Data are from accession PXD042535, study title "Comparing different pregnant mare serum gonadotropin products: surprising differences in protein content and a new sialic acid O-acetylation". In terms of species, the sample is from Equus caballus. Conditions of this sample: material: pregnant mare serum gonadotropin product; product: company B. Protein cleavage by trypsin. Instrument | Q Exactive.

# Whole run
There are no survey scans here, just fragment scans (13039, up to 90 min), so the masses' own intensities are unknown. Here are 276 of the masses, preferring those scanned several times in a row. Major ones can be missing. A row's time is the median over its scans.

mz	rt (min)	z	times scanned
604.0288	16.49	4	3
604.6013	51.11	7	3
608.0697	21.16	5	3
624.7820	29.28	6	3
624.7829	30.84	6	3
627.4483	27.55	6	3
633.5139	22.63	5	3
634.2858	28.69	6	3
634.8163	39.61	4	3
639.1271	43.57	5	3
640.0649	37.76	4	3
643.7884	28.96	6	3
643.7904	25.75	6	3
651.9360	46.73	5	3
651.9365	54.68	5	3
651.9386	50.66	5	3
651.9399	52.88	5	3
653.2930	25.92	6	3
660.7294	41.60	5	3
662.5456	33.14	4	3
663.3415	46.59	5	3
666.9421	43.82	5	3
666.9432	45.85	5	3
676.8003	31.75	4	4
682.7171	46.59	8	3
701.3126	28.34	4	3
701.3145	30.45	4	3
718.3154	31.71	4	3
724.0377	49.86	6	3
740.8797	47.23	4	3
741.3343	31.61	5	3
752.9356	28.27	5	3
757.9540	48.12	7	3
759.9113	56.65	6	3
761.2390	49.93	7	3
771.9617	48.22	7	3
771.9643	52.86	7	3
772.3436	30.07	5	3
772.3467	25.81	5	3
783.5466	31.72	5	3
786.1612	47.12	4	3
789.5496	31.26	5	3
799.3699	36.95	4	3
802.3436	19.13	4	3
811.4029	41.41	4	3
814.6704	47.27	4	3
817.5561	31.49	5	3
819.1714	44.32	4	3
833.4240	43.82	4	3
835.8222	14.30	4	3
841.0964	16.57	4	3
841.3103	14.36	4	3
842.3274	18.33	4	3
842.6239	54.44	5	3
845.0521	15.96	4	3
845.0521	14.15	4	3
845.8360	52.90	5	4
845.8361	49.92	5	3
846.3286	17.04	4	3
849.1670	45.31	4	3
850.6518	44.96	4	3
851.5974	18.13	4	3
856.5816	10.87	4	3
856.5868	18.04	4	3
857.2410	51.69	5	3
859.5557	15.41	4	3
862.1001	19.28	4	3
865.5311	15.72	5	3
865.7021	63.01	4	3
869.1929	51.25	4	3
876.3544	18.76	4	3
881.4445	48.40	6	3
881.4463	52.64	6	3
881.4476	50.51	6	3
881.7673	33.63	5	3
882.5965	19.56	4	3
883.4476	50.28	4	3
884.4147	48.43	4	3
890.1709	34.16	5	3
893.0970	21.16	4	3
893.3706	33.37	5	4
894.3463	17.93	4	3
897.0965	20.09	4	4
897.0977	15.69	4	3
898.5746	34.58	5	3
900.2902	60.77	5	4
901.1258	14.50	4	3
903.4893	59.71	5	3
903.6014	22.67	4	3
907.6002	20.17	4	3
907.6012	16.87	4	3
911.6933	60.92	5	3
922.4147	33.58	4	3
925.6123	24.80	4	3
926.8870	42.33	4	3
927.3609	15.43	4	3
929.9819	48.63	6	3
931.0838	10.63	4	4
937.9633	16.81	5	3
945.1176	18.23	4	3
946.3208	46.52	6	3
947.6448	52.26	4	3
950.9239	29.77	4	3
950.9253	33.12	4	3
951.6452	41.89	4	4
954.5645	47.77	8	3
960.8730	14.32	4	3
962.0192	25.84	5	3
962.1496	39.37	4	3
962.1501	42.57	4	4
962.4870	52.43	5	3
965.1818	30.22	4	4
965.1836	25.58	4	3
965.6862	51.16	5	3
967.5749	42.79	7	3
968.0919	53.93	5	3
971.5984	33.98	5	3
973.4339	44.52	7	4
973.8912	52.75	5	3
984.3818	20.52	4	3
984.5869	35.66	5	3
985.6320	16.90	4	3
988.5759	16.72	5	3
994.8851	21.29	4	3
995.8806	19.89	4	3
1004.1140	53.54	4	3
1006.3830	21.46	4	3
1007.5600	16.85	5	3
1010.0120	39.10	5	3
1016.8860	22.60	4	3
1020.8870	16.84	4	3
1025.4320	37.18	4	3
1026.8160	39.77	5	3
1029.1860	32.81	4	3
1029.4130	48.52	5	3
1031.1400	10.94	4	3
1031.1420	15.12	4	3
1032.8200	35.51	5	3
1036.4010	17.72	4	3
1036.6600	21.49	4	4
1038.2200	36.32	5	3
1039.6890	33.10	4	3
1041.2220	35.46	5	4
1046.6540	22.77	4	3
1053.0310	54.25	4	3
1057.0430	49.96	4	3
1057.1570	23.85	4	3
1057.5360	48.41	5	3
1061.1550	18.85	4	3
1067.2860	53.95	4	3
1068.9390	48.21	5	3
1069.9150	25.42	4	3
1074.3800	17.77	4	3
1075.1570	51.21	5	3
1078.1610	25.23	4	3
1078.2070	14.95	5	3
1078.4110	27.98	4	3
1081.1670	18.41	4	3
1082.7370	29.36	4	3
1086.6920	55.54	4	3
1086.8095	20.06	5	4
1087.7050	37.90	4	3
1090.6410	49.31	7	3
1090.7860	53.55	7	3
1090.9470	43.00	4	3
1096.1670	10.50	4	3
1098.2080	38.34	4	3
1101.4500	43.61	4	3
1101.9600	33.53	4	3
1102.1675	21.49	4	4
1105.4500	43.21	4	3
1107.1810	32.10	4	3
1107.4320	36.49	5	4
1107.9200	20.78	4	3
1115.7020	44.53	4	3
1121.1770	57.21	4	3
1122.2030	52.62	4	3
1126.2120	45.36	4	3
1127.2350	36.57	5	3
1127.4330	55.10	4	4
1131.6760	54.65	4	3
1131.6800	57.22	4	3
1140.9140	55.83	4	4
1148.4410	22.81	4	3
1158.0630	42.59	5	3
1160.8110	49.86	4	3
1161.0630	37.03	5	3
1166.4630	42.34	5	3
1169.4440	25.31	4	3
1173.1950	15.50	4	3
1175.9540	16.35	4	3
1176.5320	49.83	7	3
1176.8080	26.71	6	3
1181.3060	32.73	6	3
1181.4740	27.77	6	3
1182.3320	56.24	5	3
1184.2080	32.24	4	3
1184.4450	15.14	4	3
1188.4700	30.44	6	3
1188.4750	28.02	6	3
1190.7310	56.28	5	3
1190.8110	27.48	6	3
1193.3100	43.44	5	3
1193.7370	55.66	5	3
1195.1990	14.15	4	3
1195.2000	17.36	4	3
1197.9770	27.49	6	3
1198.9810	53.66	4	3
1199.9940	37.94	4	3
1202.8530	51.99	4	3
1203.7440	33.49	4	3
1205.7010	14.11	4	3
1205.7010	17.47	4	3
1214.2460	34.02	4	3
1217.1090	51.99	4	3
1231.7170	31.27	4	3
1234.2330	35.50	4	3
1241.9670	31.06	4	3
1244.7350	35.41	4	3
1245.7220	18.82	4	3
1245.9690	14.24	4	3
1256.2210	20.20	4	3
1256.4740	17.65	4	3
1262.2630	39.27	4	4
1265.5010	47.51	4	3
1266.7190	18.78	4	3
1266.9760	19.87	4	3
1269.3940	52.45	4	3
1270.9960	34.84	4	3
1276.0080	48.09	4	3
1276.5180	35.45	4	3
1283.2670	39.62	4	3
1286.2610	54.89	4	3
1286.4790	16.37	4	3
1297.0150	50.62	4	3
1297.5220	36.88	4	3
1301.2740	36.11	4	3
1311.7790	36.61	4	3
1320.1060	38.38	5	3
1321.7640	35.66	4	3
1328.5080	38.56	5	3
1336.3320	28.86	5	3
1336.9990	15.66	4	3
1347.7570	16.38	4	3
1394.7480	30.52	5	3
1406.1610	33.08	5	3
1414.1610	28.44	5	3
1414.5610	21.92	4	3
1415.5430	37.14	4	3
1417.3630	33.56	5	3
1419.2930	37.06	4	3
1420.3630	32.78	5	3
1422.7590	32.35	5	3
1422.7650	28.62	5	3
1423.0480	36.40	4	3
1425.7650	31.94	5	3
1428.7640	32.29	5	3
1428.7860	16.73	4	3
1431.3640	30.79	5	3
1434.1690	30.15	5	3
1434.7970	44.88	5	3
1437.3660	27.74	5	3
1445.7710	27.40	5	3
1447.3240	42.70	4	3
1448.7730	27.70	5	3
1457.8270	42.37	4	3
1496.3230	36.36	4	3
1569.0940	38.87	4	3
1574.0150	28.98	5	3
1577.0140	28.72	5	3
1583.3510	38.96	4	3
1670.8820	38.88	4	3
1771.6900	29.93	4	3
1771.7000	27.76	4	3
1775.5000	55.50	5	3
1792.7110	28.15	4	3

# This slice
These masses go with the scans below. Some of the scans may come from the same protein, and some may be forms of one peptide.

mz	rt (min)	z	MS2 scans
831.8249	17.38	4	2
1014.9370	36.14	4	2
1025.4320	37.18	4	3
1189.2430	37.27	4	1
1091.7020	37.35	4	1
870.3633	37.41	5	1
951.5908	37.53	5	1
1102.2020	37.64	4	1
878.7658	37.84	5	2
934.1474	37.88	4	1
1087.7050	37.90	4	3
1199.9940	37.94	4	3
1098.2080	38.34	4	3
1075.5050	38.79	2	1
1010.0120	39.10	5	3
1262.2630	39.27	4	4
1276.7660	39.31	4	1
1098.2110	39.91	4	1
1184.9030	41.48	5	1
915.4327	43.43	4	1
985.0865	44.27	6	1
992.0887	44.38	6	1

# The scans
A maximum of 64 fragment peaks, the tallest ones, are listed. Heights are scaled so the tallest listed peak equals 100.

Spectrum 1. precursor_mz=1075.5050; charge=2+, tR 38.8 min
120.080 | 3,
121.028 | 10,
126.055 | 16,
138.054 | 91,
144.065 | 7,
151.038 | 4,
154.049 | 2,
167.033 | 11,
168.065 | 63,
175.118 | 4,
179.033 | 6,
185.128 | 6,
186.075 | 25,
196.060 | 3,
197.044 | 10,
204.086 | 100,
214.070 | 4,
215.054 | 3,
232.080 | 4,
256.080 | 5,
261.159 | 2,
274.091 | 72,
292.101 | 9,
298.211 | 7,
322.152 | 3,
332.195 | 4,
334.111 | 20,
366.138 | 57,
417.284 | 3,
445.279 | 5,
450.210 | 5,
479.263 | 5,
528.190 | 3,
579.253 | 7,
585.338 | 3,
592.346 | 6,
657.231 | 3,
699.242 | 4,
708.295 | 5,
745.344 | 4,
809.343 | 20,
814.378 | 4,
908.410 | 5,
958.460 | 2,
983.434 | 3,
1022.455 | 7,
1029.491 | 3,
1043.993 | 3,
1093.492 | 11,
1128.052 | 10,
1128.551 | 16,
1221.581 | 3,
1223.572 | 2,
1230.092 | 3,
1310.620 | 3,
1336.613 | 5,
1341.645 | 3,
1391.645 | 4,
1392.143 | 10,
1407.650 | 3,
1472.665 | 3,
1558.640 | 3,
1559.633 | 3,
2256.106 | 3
Identified fragments:
120.080: F immonium
175.118: y1
185.128: b2
298.211: b3
322.152: y2
417.284: a4
445.279: b4
450.210: y3
579.253: y4
592.346: b5
708.295: y5
745.344: y6-CH4SO
809.343: y6
814.378: b7
908.410: y7
958.460: y8-CH4SO
983.434: y16^2+
1022.455: y8
1029.491: y9-CH4SO
1093.492: y9
1221.581: y10
1336.613: y11
1341.645: b12
1407.650: y12
1558.640: y13
1559.633: y13 13C
Hits:
  IALFFC(+47.98)ADKANVTEEQM(+15.99)R	0.90

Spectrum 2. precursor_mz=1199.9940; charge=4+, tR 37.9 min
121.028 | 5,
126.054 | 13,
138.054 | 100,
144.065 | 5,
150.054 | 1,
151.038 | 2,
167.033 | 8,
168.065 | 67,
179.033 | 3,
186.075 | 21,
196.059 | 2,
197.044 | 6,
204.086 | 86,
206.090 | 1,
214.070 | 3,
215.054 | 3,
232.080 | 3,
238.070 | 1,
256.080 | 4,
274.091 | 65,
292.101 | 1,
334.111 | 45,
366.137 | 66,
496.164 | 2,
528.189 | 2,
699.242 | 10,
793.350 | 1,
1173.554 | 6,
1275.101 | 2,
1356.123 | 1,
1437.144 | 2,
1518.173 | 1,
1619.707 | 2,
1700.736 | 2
Identified fragments: none made
Hits: none found

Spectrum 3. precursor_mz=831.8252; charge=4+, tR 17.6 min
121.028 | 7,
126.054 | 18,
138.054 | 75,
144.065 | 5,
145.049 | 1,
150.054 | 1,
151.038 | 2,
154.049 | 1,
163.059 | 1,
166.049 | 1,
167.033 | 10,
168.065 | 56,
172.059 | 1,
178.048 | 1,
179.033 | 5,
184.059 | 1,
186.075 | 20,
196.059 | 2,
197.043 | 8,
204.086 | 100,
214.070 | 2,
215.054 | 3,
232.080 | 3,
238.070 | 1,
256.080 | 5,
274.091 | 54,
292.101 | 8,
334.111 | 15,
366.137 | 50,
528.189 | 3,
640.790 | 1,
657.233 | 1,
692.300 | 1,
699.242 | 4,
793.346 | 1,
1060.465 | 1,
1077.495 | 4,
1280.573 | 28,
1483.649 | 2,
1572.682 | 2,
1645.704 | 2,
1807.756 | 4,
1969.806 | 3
Identified fragments:
138.054: ox HexNAc fragment
144.065: ox HexNAc fragment
168.065: ox HexNAc-2H2O
186.075: ox HexNAc-H2O
204.086: ox HexNAc
274.091: ox NeuAc-H2O
292.101: ox NeuAc
366.137: ox HexHexNAc
528.189: ox Hex2HexNAc
640.790: Y1^2+
657.233: ox HexHexNAcNeuAc
692.300: y5
793.346: y6
1077.495: Y0
1280.573: Y1
1483.649: Y2
1645.704: Y3
1807.756: Y4
1969.806: Y5
Hits:
  AN(+2245.80)VTEEQMR as its M+1 isotope	0.90

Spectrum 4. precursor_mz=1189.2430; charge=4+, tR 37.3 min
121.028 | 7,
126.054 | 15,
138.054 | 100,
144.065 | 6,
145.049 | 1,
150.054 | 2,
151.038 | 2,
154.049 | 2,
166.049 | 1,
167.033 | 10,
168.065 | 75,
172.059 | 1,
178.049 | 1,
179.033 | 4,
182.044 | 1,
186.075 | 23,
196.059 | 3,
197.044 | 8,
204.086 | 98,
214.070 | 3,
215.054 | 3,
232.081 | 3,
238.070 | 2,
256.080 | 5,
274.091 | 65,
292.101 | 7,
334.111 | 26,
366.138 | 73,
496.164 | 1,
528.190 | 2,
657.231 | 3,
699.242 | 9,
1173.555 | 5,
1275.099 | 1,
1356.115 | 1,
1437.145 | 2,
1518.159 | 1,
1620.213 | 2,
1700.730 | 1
Identified fragments: none made
Hits: none found

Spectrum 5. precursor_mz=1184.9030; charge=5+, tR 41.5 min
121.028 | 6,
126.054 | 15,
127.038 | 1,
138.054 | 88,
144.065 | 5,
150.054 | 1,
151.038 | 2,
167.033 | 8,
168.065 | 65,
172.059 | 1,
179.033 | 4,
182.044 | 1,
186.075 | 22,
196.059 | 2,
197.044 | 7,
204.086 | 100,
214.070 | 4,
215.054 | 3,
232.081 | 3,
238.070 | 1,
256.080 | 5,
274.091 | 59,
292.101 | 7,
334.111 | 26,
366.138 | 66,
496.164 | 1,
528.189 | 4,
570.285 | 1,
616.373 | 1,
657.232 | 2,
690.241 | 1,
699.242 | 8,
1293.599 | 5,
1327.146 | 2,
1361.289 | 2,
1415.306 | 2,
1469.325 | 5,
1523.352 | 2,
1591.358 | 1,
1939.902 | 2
Identified fragments: none made
Hits: no reliable match

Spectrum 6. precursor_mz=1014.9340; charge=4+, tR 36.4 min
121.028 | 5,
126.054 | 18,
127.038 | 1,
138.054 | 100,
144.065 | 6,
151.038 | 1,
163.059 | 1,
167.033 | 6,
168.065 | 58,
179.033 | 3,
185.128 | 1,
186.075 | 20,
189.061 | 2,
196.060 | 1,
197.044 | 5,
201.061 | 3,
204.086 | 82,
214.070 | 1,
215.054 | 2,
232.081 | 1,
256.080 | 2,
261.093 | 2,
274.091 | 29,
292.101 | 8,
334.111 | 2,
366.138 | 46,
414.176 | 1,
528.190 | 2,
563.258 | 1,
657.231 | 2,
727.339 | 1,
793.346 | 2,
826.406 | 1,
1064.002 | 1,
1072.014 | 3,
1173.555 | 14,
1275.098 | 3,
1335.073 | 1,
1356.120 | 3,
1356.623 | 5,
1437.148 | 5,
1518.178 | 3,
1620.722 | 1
Identified fragments: none made
Hits: no reliable match

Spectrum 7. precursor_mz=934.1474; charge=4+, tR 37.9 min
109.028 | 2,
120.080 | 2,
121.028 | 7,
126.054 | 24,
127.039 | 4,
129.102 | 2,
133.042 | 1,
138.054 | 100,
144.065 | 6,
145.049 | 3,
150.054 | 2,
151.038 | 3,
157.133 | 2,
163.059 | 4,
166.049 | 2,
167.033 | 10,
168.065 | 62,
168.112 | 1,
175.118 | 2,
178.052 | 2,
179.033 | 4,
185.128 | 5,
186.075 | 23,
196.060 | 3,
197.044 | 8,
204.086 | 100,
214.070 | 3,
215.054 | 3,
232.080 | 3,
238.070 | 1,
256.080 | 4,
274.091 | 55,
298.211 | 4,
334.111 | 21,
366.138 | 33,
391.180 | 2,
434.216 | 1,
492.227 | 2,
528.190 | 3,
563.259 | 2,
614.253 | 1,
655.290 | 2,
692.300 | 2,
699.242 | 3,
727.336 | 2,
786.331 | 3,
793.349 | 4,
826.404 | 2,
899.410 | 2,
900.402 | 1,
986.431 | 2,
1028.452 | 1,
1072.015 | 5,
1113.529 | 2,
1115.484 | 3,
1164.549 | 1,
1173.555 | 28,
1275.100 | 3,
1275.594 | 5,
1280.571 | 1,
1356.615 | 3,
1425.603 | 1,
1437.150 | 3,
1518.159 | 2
Identified fragments:
120.080: F immonium
133.042: C(cam) immonium
138.054: ox HexNAc fragment
144.065: ox HexNAc fragment
157.133: a2
168.065: ox HexNAc-2H2O
175.118: y1
185.128: b2
186.075: ox HexNAc-H2O
204.086: ox HexNAc
274.091: ox NeuAc-H2O
298.211: b3
366.138: ox HexHexNAc
434.216: y3
528.190: ox Hex2HexNAc
563.259: y4
692.300: y5
793.349: y6
1072.015: Y0^2+
1173.555: Y1^2+
1275.100: Y2^2+
1275.594: Y2^2+ 13C
1437.150: Y4^2+
1518.159: Y5^2+
Hits:
  IALFFC(+57.02)ADKANVTEEQMR, glycosylated (about 1590 Da of glycan, composition uncertain), taking the precursor as the M+1 isotope peak	0.90

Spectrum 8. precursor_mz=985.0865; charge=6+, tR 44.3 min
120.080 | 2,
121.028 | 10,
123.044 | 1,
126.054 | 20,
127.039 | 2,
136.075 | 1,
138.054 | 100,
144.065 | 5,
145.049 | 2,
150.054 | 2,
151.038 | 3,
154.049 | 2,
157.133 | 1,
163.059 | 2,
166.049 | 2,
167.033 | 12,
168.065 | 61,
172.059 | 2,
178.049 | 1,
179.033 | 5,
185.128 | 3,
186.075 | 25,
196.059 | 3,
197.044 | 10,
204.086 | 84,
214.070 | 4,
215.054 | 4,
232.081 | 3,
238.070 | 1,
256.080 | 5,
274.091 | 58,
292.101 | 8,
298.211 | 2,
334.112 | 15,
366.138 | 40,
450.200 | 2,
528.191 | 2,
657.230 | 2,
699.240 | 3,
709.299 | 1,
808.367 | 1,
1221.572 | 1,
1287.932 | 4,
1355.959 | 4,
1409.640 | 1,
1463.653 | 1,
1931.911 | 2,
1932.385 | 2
Identified fragments: none made
Hits: unassigned

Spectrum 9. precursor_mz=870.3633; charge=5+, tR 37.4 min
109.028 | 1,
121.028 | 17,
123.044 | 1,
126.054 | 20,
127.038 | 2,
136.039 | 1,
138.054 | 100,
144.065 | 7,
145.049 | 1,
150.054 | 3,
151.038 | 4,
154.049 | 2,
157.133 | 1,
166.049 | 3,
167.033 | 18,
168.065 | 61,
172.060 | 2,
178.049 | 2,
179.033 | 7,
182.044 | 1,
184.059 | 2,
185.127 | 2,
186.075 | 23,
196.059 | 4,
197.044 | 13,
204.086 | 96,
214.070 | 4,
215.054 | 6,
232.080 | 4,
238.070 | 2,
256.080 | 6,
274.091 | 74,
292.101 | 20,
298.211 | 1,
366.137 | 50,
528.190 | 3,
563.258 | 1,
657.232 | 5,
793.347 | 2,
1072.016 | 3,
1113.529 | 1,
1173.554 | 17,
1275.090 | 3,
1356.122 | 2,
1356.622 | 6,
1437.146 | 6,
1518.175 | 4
Identified fragments:
138.054: ox HexNAc fragment
144.065: ox HexNAc fragment
157.133: a2
168.065: ox HexNAc-2H2O
185.127: b2
186.075: ox HexNAc-H2O
204.086: ox HexNAc
274.091: ox NeuAc-H2O
292.101: ox NeuAc
298.211: b3
366.137: ox HexHexNAc
528.190: ox Hex2HexNAc
563.258: y4
657.232: ox HexHexNAcNeuAc
793.347: y6
1072.016: Y0^2+
1173.554: Y1^2+
1275.090: Y2^2+
1356.122: Y3^2+
1356.622: Y3^2+ 13C
1437.146: Y4^2+
1518.175: Y5^2+
Hits:
  IALFFC(+57.02)ADKAN(+2204.77)VTEEQMR	0.90

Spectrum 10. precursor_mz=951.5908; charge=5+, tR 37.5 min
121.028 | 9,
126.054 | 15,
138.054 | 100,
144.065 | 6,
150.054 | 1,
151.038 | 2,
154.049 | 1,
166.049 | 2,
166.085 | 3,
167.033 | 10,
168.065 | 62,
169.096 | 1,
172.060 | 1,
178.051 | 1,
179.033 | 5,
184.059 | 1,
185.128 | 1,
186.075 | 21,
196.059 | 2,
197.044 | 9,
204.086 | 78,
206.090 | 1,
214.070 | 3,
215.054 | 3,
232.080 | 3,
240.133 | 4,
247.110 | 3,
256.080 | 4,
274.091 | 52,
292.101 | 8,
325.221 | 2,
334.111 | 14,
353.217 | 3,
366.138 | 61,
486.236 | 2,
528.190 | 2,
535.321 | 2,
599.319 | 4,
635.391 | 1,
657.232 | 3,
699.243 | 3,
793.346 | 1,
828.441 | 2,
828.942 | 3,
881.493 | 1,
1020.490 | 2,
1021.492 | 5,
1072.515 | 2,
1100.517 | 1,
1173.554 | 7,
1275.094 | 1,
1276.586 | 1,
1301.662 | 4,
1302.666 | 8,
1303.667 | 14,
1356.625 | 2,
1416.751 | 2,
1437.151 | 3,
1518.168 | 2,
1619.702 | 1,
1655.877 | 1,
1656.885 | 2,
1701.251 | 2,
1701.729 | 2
Identified fragments: none made
Hits: not identified

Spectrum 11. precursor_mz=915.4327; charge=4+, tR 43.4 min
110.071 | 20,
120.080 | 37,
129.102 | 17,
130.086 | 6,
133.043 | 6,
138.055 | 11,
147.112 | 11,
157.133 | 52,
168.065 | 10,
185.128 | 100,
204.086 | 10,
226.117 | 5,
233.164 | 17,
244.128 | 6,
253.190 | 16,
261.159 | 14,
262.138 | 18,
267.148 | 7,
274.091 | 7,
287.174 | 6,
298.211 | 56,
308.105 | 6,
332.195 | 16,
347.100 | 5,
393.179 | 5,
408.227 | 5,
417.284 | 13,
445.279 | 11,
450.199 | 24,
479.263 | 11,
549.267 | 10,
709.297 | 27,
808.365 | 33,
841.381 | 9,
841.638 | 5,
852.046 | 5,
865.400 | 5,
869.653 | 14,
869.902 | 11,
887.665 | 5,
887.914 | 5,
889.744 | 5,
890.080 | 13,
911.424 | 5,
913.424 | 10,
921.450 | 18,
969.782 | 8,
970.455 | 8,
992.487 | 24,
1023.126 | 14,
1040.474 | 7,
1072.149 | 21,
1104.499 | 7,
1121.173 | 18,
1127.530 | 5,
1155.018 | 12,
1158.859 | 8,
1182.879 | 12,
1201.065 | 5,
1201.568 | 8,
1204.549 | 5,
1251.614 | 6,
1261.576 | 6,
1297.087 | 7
Relative to scan 1, this peptide measures about 1508.71 Da heavier. The peaks in common include that scan's b2, b3 and b4.
Identified fragments:
110.071: H immonium
120.080: F immonium
129.102: y1-H2O
130.086: y1-NH3
133.043: C(cam) immonium
147.112: y1
157.133: a2
185.128: b2
233.164: int(LF-CO)
244.128: y2-H2O
261.159: int(LF)
262.138: y2
298.211: b3
308.105: int(FC(+57.02))
332.195: int(ALF)
347.100: int(C(+57.02)AD)
393.179: y3
408.227: int(LFF)
417.284: a4
445.279: b4
450.199: y4
479.263: int(ALFF)
549.267: y5
709.297: y6
808.365: y7
841.381: y21^3+
889.744: b22^3+
890.080: b22^3+ 13C
911.424: y15^2+
913.424: b23^3+
921.450: y8
969.782: y25^3+
992.487: y9
1023.126: y26^3+
1072.149: y27^3+
1104.499: y18^2+
1121.173: y28^3+
1127.530: b19^2+
1155.018: y19^2+
1158.859: y29^3+
1201.065: b20^2+
1201.568: b20^2+ 13C
1204.549: y20^2+
1251.614: b11
1261.576: y21^2+
1297.087: y22^2+
Hits:
  IALFFC(+57.02)ADKANVTEEQMREFHEAIVC(+57.02)VGMDK	0.99

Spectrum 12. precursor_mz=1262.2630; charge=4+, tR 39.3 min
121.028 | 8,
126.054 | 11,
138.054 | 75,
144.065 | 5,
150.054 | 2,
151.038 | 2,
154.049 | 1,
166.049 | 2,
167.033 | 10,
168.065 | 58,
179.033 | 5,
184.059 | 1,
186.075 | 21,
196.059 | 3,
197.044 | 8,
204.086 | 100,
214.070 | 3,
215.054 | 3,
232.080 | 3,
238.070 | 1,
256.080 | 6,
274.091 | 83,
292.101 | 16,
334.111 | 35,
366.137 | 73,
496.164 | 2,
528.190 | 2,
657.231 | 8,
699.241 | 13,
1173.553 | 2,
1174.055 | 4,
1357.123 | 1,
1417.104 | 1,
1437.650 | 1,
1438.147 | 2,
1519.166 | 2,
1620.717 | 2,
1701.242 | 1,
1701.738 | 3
Identified fragments: none made
Hits: no confident match

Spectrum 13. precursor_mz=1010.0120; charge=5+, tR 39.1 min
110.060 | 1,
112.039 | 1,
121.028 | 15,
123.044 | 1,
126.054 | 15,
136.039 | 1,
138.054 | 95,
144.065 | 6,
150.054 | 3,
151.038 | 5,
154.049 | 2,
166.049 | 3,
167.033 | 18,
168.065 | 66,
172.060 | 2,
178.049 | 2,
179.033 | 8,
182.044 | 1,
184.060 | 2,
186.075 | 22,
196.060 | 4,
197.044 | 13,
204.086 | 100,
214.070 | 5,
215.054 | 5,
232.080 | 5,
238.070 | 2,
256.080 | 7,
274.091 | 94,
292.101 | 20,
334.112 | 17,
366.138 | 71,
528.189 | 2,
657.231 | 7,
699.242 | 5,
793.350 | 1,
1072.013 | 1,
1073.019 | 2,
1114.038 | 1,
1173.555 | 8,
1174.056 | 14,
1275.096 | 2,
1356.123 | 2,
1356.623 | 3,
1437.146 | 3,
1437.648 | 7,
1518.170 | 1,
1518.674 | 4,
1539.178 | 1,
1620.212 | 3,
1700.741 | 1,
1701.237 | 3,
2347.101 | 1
Identified fragments: none made
Hits: unidentified

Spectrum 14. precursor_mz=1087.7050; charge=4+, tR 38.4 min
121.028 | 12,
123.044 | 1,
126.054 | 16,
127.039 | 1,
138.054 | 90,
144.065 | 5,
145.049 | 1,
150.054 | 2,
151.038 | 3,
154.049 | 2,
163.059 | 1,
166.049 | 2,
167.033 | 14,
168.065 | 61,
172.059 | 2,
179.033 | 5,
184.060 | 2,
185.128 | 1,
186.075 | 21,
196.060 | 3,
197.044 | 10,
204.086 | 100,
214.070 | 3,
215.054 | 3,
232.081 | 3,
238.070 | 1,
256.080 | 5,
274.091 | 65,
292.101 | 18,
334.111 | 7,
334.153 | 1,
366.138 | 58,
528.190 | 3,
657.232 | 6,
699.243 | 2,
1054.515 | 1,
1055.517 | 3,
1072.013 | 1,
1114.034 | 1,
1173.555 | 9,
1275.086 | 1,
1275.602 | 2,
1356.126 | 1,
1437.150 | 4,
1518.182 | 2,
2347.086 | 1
Identified fragments: none made
Hits: unidentified

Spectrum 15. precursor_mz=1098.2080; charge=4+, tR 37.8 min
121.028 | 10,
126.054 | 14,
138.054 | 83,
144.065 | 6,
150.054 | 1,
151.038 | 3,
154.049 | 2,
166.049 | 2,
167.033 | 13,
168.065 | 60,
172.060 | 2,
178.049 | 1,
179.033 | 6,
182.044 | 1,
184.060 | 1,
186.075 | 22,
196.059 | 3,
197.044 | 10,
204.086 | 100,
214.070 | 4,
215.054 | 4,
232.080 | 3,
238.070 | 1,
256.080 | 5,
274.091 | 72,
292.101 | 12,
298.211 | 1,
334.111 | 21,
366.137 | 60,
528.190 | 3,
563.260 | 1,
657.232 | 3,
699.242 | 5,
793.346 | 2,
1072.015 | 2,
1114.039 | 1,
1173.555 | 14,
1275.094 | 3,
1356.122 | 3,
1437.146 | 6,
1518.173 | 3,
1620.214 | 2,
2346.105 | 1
Identified fragments: none made
Hits: none found

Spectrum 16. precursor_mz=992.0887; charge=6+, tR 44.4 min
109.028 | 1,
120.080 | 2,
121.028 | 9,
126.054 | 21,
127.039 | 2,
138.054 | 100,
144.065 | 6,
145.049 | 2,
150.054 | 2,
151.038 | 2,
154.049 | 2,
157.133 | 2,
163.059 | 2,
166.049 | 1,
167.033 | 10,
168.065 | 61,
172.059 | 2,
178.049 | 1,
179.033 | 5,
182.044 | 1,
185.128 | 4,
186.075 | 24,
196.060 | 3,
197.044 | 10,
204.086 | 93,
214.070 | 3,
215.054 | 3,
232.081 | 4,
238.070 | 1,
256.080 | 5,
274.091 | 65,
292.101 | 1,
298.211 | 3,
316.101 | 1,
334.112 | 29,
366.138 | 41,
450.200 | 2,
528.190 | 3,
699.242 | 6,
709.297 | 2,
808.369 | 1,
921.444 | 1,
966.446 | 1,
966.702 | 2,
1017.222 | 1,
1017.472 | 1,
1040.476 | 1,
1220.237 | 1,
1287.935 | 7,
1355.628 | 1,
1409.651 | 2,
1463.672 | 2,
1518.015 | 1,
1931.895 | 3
Identified fragments:
120.080: F immonium
138.054: ox HexNAc fragment
144.065: ox HexNAc fragment
157.133: a2
168.065: ox HexNAc-2H2O
185.128: b2
186.075: ox HexNAc-H2O
204.086: ox HexNAc
274.091: ox NeuAc-H2O
292.101: ox NeuAc
298.211: b3
366.138: ox HexHexNAc
450.200: y4
528.190: ox Hex2HexNAc
709.297: y6
808.369: y7
921.444: y8
966.446: y16-H2O^2+
1220.237: Y0^3+
1287.935: Y1^3+
1355.628: Y2^3+
1409.651: y24-H2O^2+
1931.895: y16-H2O
Hits:
  IALFFC(+57.02)ADKANVTEEQMREFHEAIVC(+57.02)VGMDK carrying about 2288 Da of N-glycan of unsettled composition, taking the precursor as the M+1 isotope peak	0.90

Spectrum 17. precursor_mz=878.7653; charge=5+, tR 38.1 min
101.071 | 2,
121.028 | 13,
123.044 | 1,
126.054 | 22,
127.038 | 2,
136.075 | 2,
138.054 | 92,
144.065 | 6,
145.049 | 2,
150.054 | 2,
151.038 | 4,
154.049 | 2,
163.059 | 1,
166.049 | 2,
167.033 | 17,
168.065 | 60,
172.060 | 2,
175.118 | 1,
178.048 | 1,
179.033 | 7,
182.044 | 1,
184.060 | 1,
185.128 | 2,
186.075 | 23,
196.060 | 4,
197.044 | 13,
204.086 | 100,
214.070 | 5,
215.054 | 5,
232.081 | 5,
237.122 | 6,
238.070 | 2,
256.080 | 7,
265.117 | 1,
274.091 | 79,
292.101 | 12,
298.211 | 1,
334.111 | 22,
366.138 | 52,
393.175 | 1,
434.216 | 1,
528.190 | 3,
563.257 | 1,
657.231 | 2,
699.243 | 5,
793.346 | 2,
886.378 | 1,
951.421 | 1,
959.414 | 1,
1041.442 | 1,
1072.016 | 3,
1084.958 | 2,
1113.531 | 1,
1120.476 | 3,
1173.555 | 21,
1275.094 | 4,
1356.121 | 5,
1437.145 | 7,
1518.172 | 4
Identified fragments:
101.071: Q immonium
138.054: ox HexNAc fragment
144.065: ox HexNAc fragment
168.065: ox HexNAc-2H2O
175.118: y1
185.128: b2
186.075: ox HexNAc-H2O
204.086: ox HexNAc
274.091: ox NeuAc-H2O
292.101: ox NeuAc
298.211: b3
366.138: ox HexHexNAc
434.216: y3
528.190: ox Hex2HexNAc
563.257: y4
657.231: ox HexHexNAcNeuAc
793.346: y6
1072.016: Y0^2+
1173.555: Y1^2+
1275.094: Y2^2+
1356.121: Y3^2+
1437.145: Y4^2+
1518.172: Y5^2+
Hits:
  IALFFC(+57.02)ADKANVTEEQMR plus an N-glycan near 2246 Da; its composition is open, taking the precursor as the M+1 isotope peak	0.90

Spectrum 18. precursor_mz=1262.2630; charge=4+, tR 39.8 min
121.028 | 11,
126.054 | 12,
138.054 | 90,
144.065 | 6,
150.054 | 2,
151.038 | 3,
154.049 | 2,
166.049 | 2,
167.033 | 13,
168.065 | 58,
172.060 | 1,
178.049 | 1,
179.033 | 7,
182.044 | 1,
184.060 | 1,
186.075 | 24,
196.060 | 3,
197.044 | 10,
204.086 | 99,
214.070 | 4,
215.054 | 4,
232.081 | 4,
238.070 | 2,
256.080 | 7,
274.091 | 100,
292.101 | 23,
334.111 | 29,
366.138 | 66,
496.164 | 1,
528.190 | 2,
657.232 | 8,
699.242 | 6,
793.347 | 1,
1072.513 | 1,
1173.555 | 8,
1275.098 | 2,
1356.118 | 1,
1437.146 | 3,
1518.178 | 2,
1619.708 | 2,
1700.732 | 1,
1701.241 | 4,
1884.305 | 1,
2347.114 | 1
Identified fragments: none made
Hits: unidentified

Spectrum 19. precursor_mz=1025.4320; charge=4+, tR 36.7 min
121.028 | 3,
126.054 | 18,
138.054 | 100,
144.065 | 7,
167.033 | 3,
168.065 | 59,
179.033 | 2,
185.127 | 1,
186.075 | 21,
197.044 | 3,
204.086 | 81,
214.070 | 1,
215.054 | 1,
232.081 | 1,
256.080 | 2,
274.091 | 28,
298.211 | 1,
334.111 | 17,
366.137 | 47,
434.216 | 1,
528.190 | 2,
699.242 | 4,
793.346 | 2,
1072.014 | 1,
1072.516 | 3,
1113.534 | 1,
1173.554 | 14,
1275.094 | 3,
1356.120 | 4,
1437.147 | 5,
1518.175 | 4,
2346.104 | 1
Identified fragments:
138.054: ox HexNAc fragment
144.065: ox HexNAc fragment
168.065: ox HexNAc-2H2O
185.127: b2
186.075: ox HexNAc-H2O
204.086: ox HexNAc
274.091: ox NeuAc-H2O
298.211: b3
366.137: ox HexHexNAc
434.216: y3
528.190: ox Hex2HexNAc
793.346: y6
1072.014: Y0^2+
1072.516: Y0^2+ 13C
1173.554: Y1^2+
1275.094: Y2^2+
1356.120: Y3^2+
1437.147: Y4^2+
1518.175: Y5^2+
2346.104: Y1
Hits:
  IALFFC(+57.02)ADKANVTEEQMR plus an N-glycan near 1955 Da; its composition is open, taking the precursor as the M+1 isotope peak	0.90

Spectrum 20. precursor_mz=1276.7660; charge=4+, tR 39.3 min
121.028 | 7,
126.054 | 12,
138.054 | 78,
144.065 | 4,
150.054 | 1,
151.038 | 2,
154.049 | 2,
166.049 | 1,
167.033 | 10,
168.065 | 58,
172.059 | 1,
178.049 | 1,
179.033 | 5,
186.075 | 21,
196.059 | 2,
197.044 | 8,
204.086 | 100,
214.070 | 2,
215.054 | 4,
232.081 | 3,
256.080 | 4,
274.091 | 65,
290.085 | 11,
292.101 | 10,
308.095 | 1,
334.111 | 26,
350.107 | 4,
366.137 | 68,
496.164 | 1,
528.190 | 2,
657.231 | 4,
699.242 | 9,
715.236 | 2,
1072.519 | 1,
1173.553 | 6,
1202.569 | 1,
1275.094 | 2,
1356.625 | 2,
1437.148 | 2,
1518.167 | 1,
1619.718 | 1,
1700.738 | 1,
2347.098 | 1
Identified fragments: none made
Hits: no confident match

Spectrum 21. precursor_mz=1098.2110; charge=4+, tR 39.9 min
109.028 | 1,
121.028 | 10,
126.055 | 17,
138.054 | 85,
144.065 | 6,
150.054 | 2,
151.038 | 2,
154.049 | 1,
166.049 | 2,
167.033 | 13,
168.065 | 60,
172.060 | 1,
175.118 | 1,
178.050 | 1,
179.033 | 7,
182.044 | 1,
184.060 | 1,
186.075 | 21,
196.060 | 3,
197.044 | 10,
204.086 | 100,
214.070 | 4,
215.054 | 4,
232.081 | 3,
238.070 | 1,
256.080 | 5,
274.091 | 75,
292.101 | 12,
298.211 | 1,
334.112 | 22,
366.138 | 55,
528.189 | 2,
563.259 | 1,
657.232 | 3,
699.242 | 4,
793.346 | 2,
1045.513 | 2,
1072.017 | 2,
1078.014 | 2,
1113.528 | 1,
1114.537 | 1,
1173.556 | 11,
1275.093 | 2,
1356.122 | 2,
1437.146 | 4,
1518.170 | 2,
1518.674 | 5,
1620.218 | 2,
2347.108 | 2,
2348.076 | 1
Identified fragments:
138.054: ox HexNAc fragment
144.065: ox HexNAc fragment
168.065: ox HexNAc-2H2O
175.118: y1
186.075: ox HexNAc-H2O
204.086: ox HexNAc
274.091: ox NeuAc-H2O
292.101: ox NeuAc
298.211: b3
366.138: ox HexHexNAc
528.189: ox Hex2HexNAc
563.259: y4
657.232: ox HexHexNAcNeuAc
793.346: y6
1072.017: Y0^2+
1173.556: Y1^2+
1275.093: Y2^2+
1356.122: Y3^2+
1437.146: Y4^2+
1518.170: Y5^2+
1518.674: Y5^2+ 13C
Hits:
  IALFFC(+57.02)ADKAN(+2245.80)VTEEQMR as its M+1 isotope	0.90

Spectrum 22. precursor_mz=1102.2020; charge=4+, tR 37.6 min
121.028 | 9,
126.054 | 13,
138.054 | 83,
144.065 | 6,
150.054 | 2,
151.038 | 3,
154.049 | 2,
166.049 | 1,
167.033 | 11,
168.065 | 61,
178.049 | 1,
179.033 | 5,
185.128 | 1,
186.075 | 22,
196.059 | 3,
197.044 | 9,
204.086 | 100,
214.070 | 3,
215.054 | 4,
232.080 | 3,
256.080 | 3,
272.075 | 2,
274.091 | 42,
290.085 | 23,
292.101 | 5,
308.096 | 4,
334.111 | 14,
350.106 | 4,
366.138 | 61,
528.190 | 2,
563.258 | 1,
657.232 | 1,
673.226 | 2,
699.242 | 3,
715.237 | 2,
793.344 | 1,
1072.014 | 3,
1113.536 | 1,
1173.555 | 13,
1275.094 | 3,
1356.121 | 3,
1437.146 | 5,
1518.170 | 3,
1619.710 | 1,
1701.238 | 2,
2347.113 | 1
Identified fragments: none made
Hits: no peptide assigned

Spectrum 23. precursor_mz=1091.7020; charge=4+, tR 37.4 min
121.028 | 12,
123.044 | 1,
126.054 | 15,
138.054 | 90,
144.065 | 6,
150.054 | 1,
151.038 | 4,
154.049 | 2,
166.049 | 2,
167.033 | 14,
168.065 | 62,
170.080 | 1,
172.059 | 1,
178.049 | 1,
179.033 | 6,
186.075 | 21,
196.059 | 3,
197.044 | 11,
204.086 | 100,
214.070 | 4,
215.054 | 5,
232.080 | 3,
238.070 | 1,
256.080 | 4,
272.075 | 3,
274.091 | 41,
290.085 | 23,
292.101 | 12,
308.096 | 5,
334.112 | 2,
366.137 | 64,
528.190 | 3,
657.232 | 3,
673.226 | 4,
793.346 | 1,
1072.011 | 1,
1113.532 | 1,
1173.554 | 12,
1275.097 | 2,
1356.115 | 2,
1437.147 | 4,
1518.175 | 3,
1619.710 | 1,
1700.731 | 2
Identified fragments: none made
Hits: not identified

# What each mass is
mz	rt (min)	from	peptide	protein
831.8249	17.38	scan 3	AN(+2245.80)VTEEQMR as its M+1 isotope	Lipocalin/cytosolic fatty-acid binding domain-containing protein (A0A9L0RPN5)
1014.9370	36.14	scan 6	not assigned	-
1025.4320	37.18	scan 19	IALFFC(+57.02)ADKANVTEEQMR with an N-glycan of about 1955 Da, composition not settled, taking the precursor as the M+1 isotope peak	Lipocalin/cytosolic fatty-acid binding domain-containing protein (A0A9L0RPN5)
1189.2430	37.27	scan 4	not assigned	-
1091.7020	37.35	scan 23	not assigned	-
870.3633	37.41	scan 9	IALFFC(+57.02)ADKAN(+2204.77)VTEEQMR	Lipocalin/cytosolic fatty-acid binding domain-containing protein (A0A9L0RPN5)
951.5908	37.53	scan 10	not assigned	-
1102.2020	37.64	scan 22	not assigned	-
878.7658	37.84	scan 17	IALFFC(+57.02)ADKANVTEEQMR with an N-glycan of about 2246 Da, composition not settled, taking the precursor as the M+1 isotope peak	Lipocalin/cytosolic fatty-acid binding domain-containing protein (A0A9L0RPN5)
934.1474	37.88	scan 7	IALFFC(+57.02)ADKANVTEEQMR with an N-glycan of about 1590 Da, composition not settled, taking the precursor as the M+1 isotope peak	Lipocalin/cytosolic fatty-acid binding domain-containing protein (A0A9L0RPN5)
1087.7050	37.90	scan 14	not assigned	-
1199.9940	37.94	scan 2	not assigned	-
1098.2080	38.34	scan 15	not assigned	-
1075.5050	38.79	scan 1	IALFFC(+47.98)ADKANVTEEQM(+15.99)R	Lipocalin/cytosolic fatty-acid binding domain-containing protein (A0A9L0RPN5)
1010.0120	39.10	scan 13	not assigned	-
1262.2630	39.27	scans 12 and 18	not assigned	-
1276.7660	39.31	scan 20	not assigned	-
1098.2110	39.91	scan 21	IALFFC(+57.02)ADKAN(+2245.80)VTEEQMR as its M+1 isotope	Lipocalin/cytosolic fatty-acid binding domain-containing protein (A0A9L0RPN5)
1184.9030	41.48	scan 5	not assigned	-
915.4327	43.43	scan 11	IALFFC(+57.02)ADKANVTEEQMREFHEAIVC(+57.02)VGMDK	Lipocalin/cytosolic fatty-acid binding domain-containing protein (A0A9L0RPN5)
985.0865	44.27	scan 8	not assigned	-
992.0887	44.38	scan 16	IALFFC(+57.02)ADKANVTEEQMREFHEAIVC(+57.02)VGMDK carrying about 2288 Da of N-glycan of unsettled composition, taking the precursor as the M+1 isotope peak	Lipocalin/cytosolic fatty-acid binding domain-containing protein (A0A9L0RPN5)

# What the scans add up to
- Scans 1, 3, 7, 9, 11, 16, 17, 19 and 21: 3 peptides of Lipocalin/cytosolic fatty-acid binding domain-containing protein (LOC100050100, A0A9L0RPN5). These scans cover residues 140-170 of its 201 residues.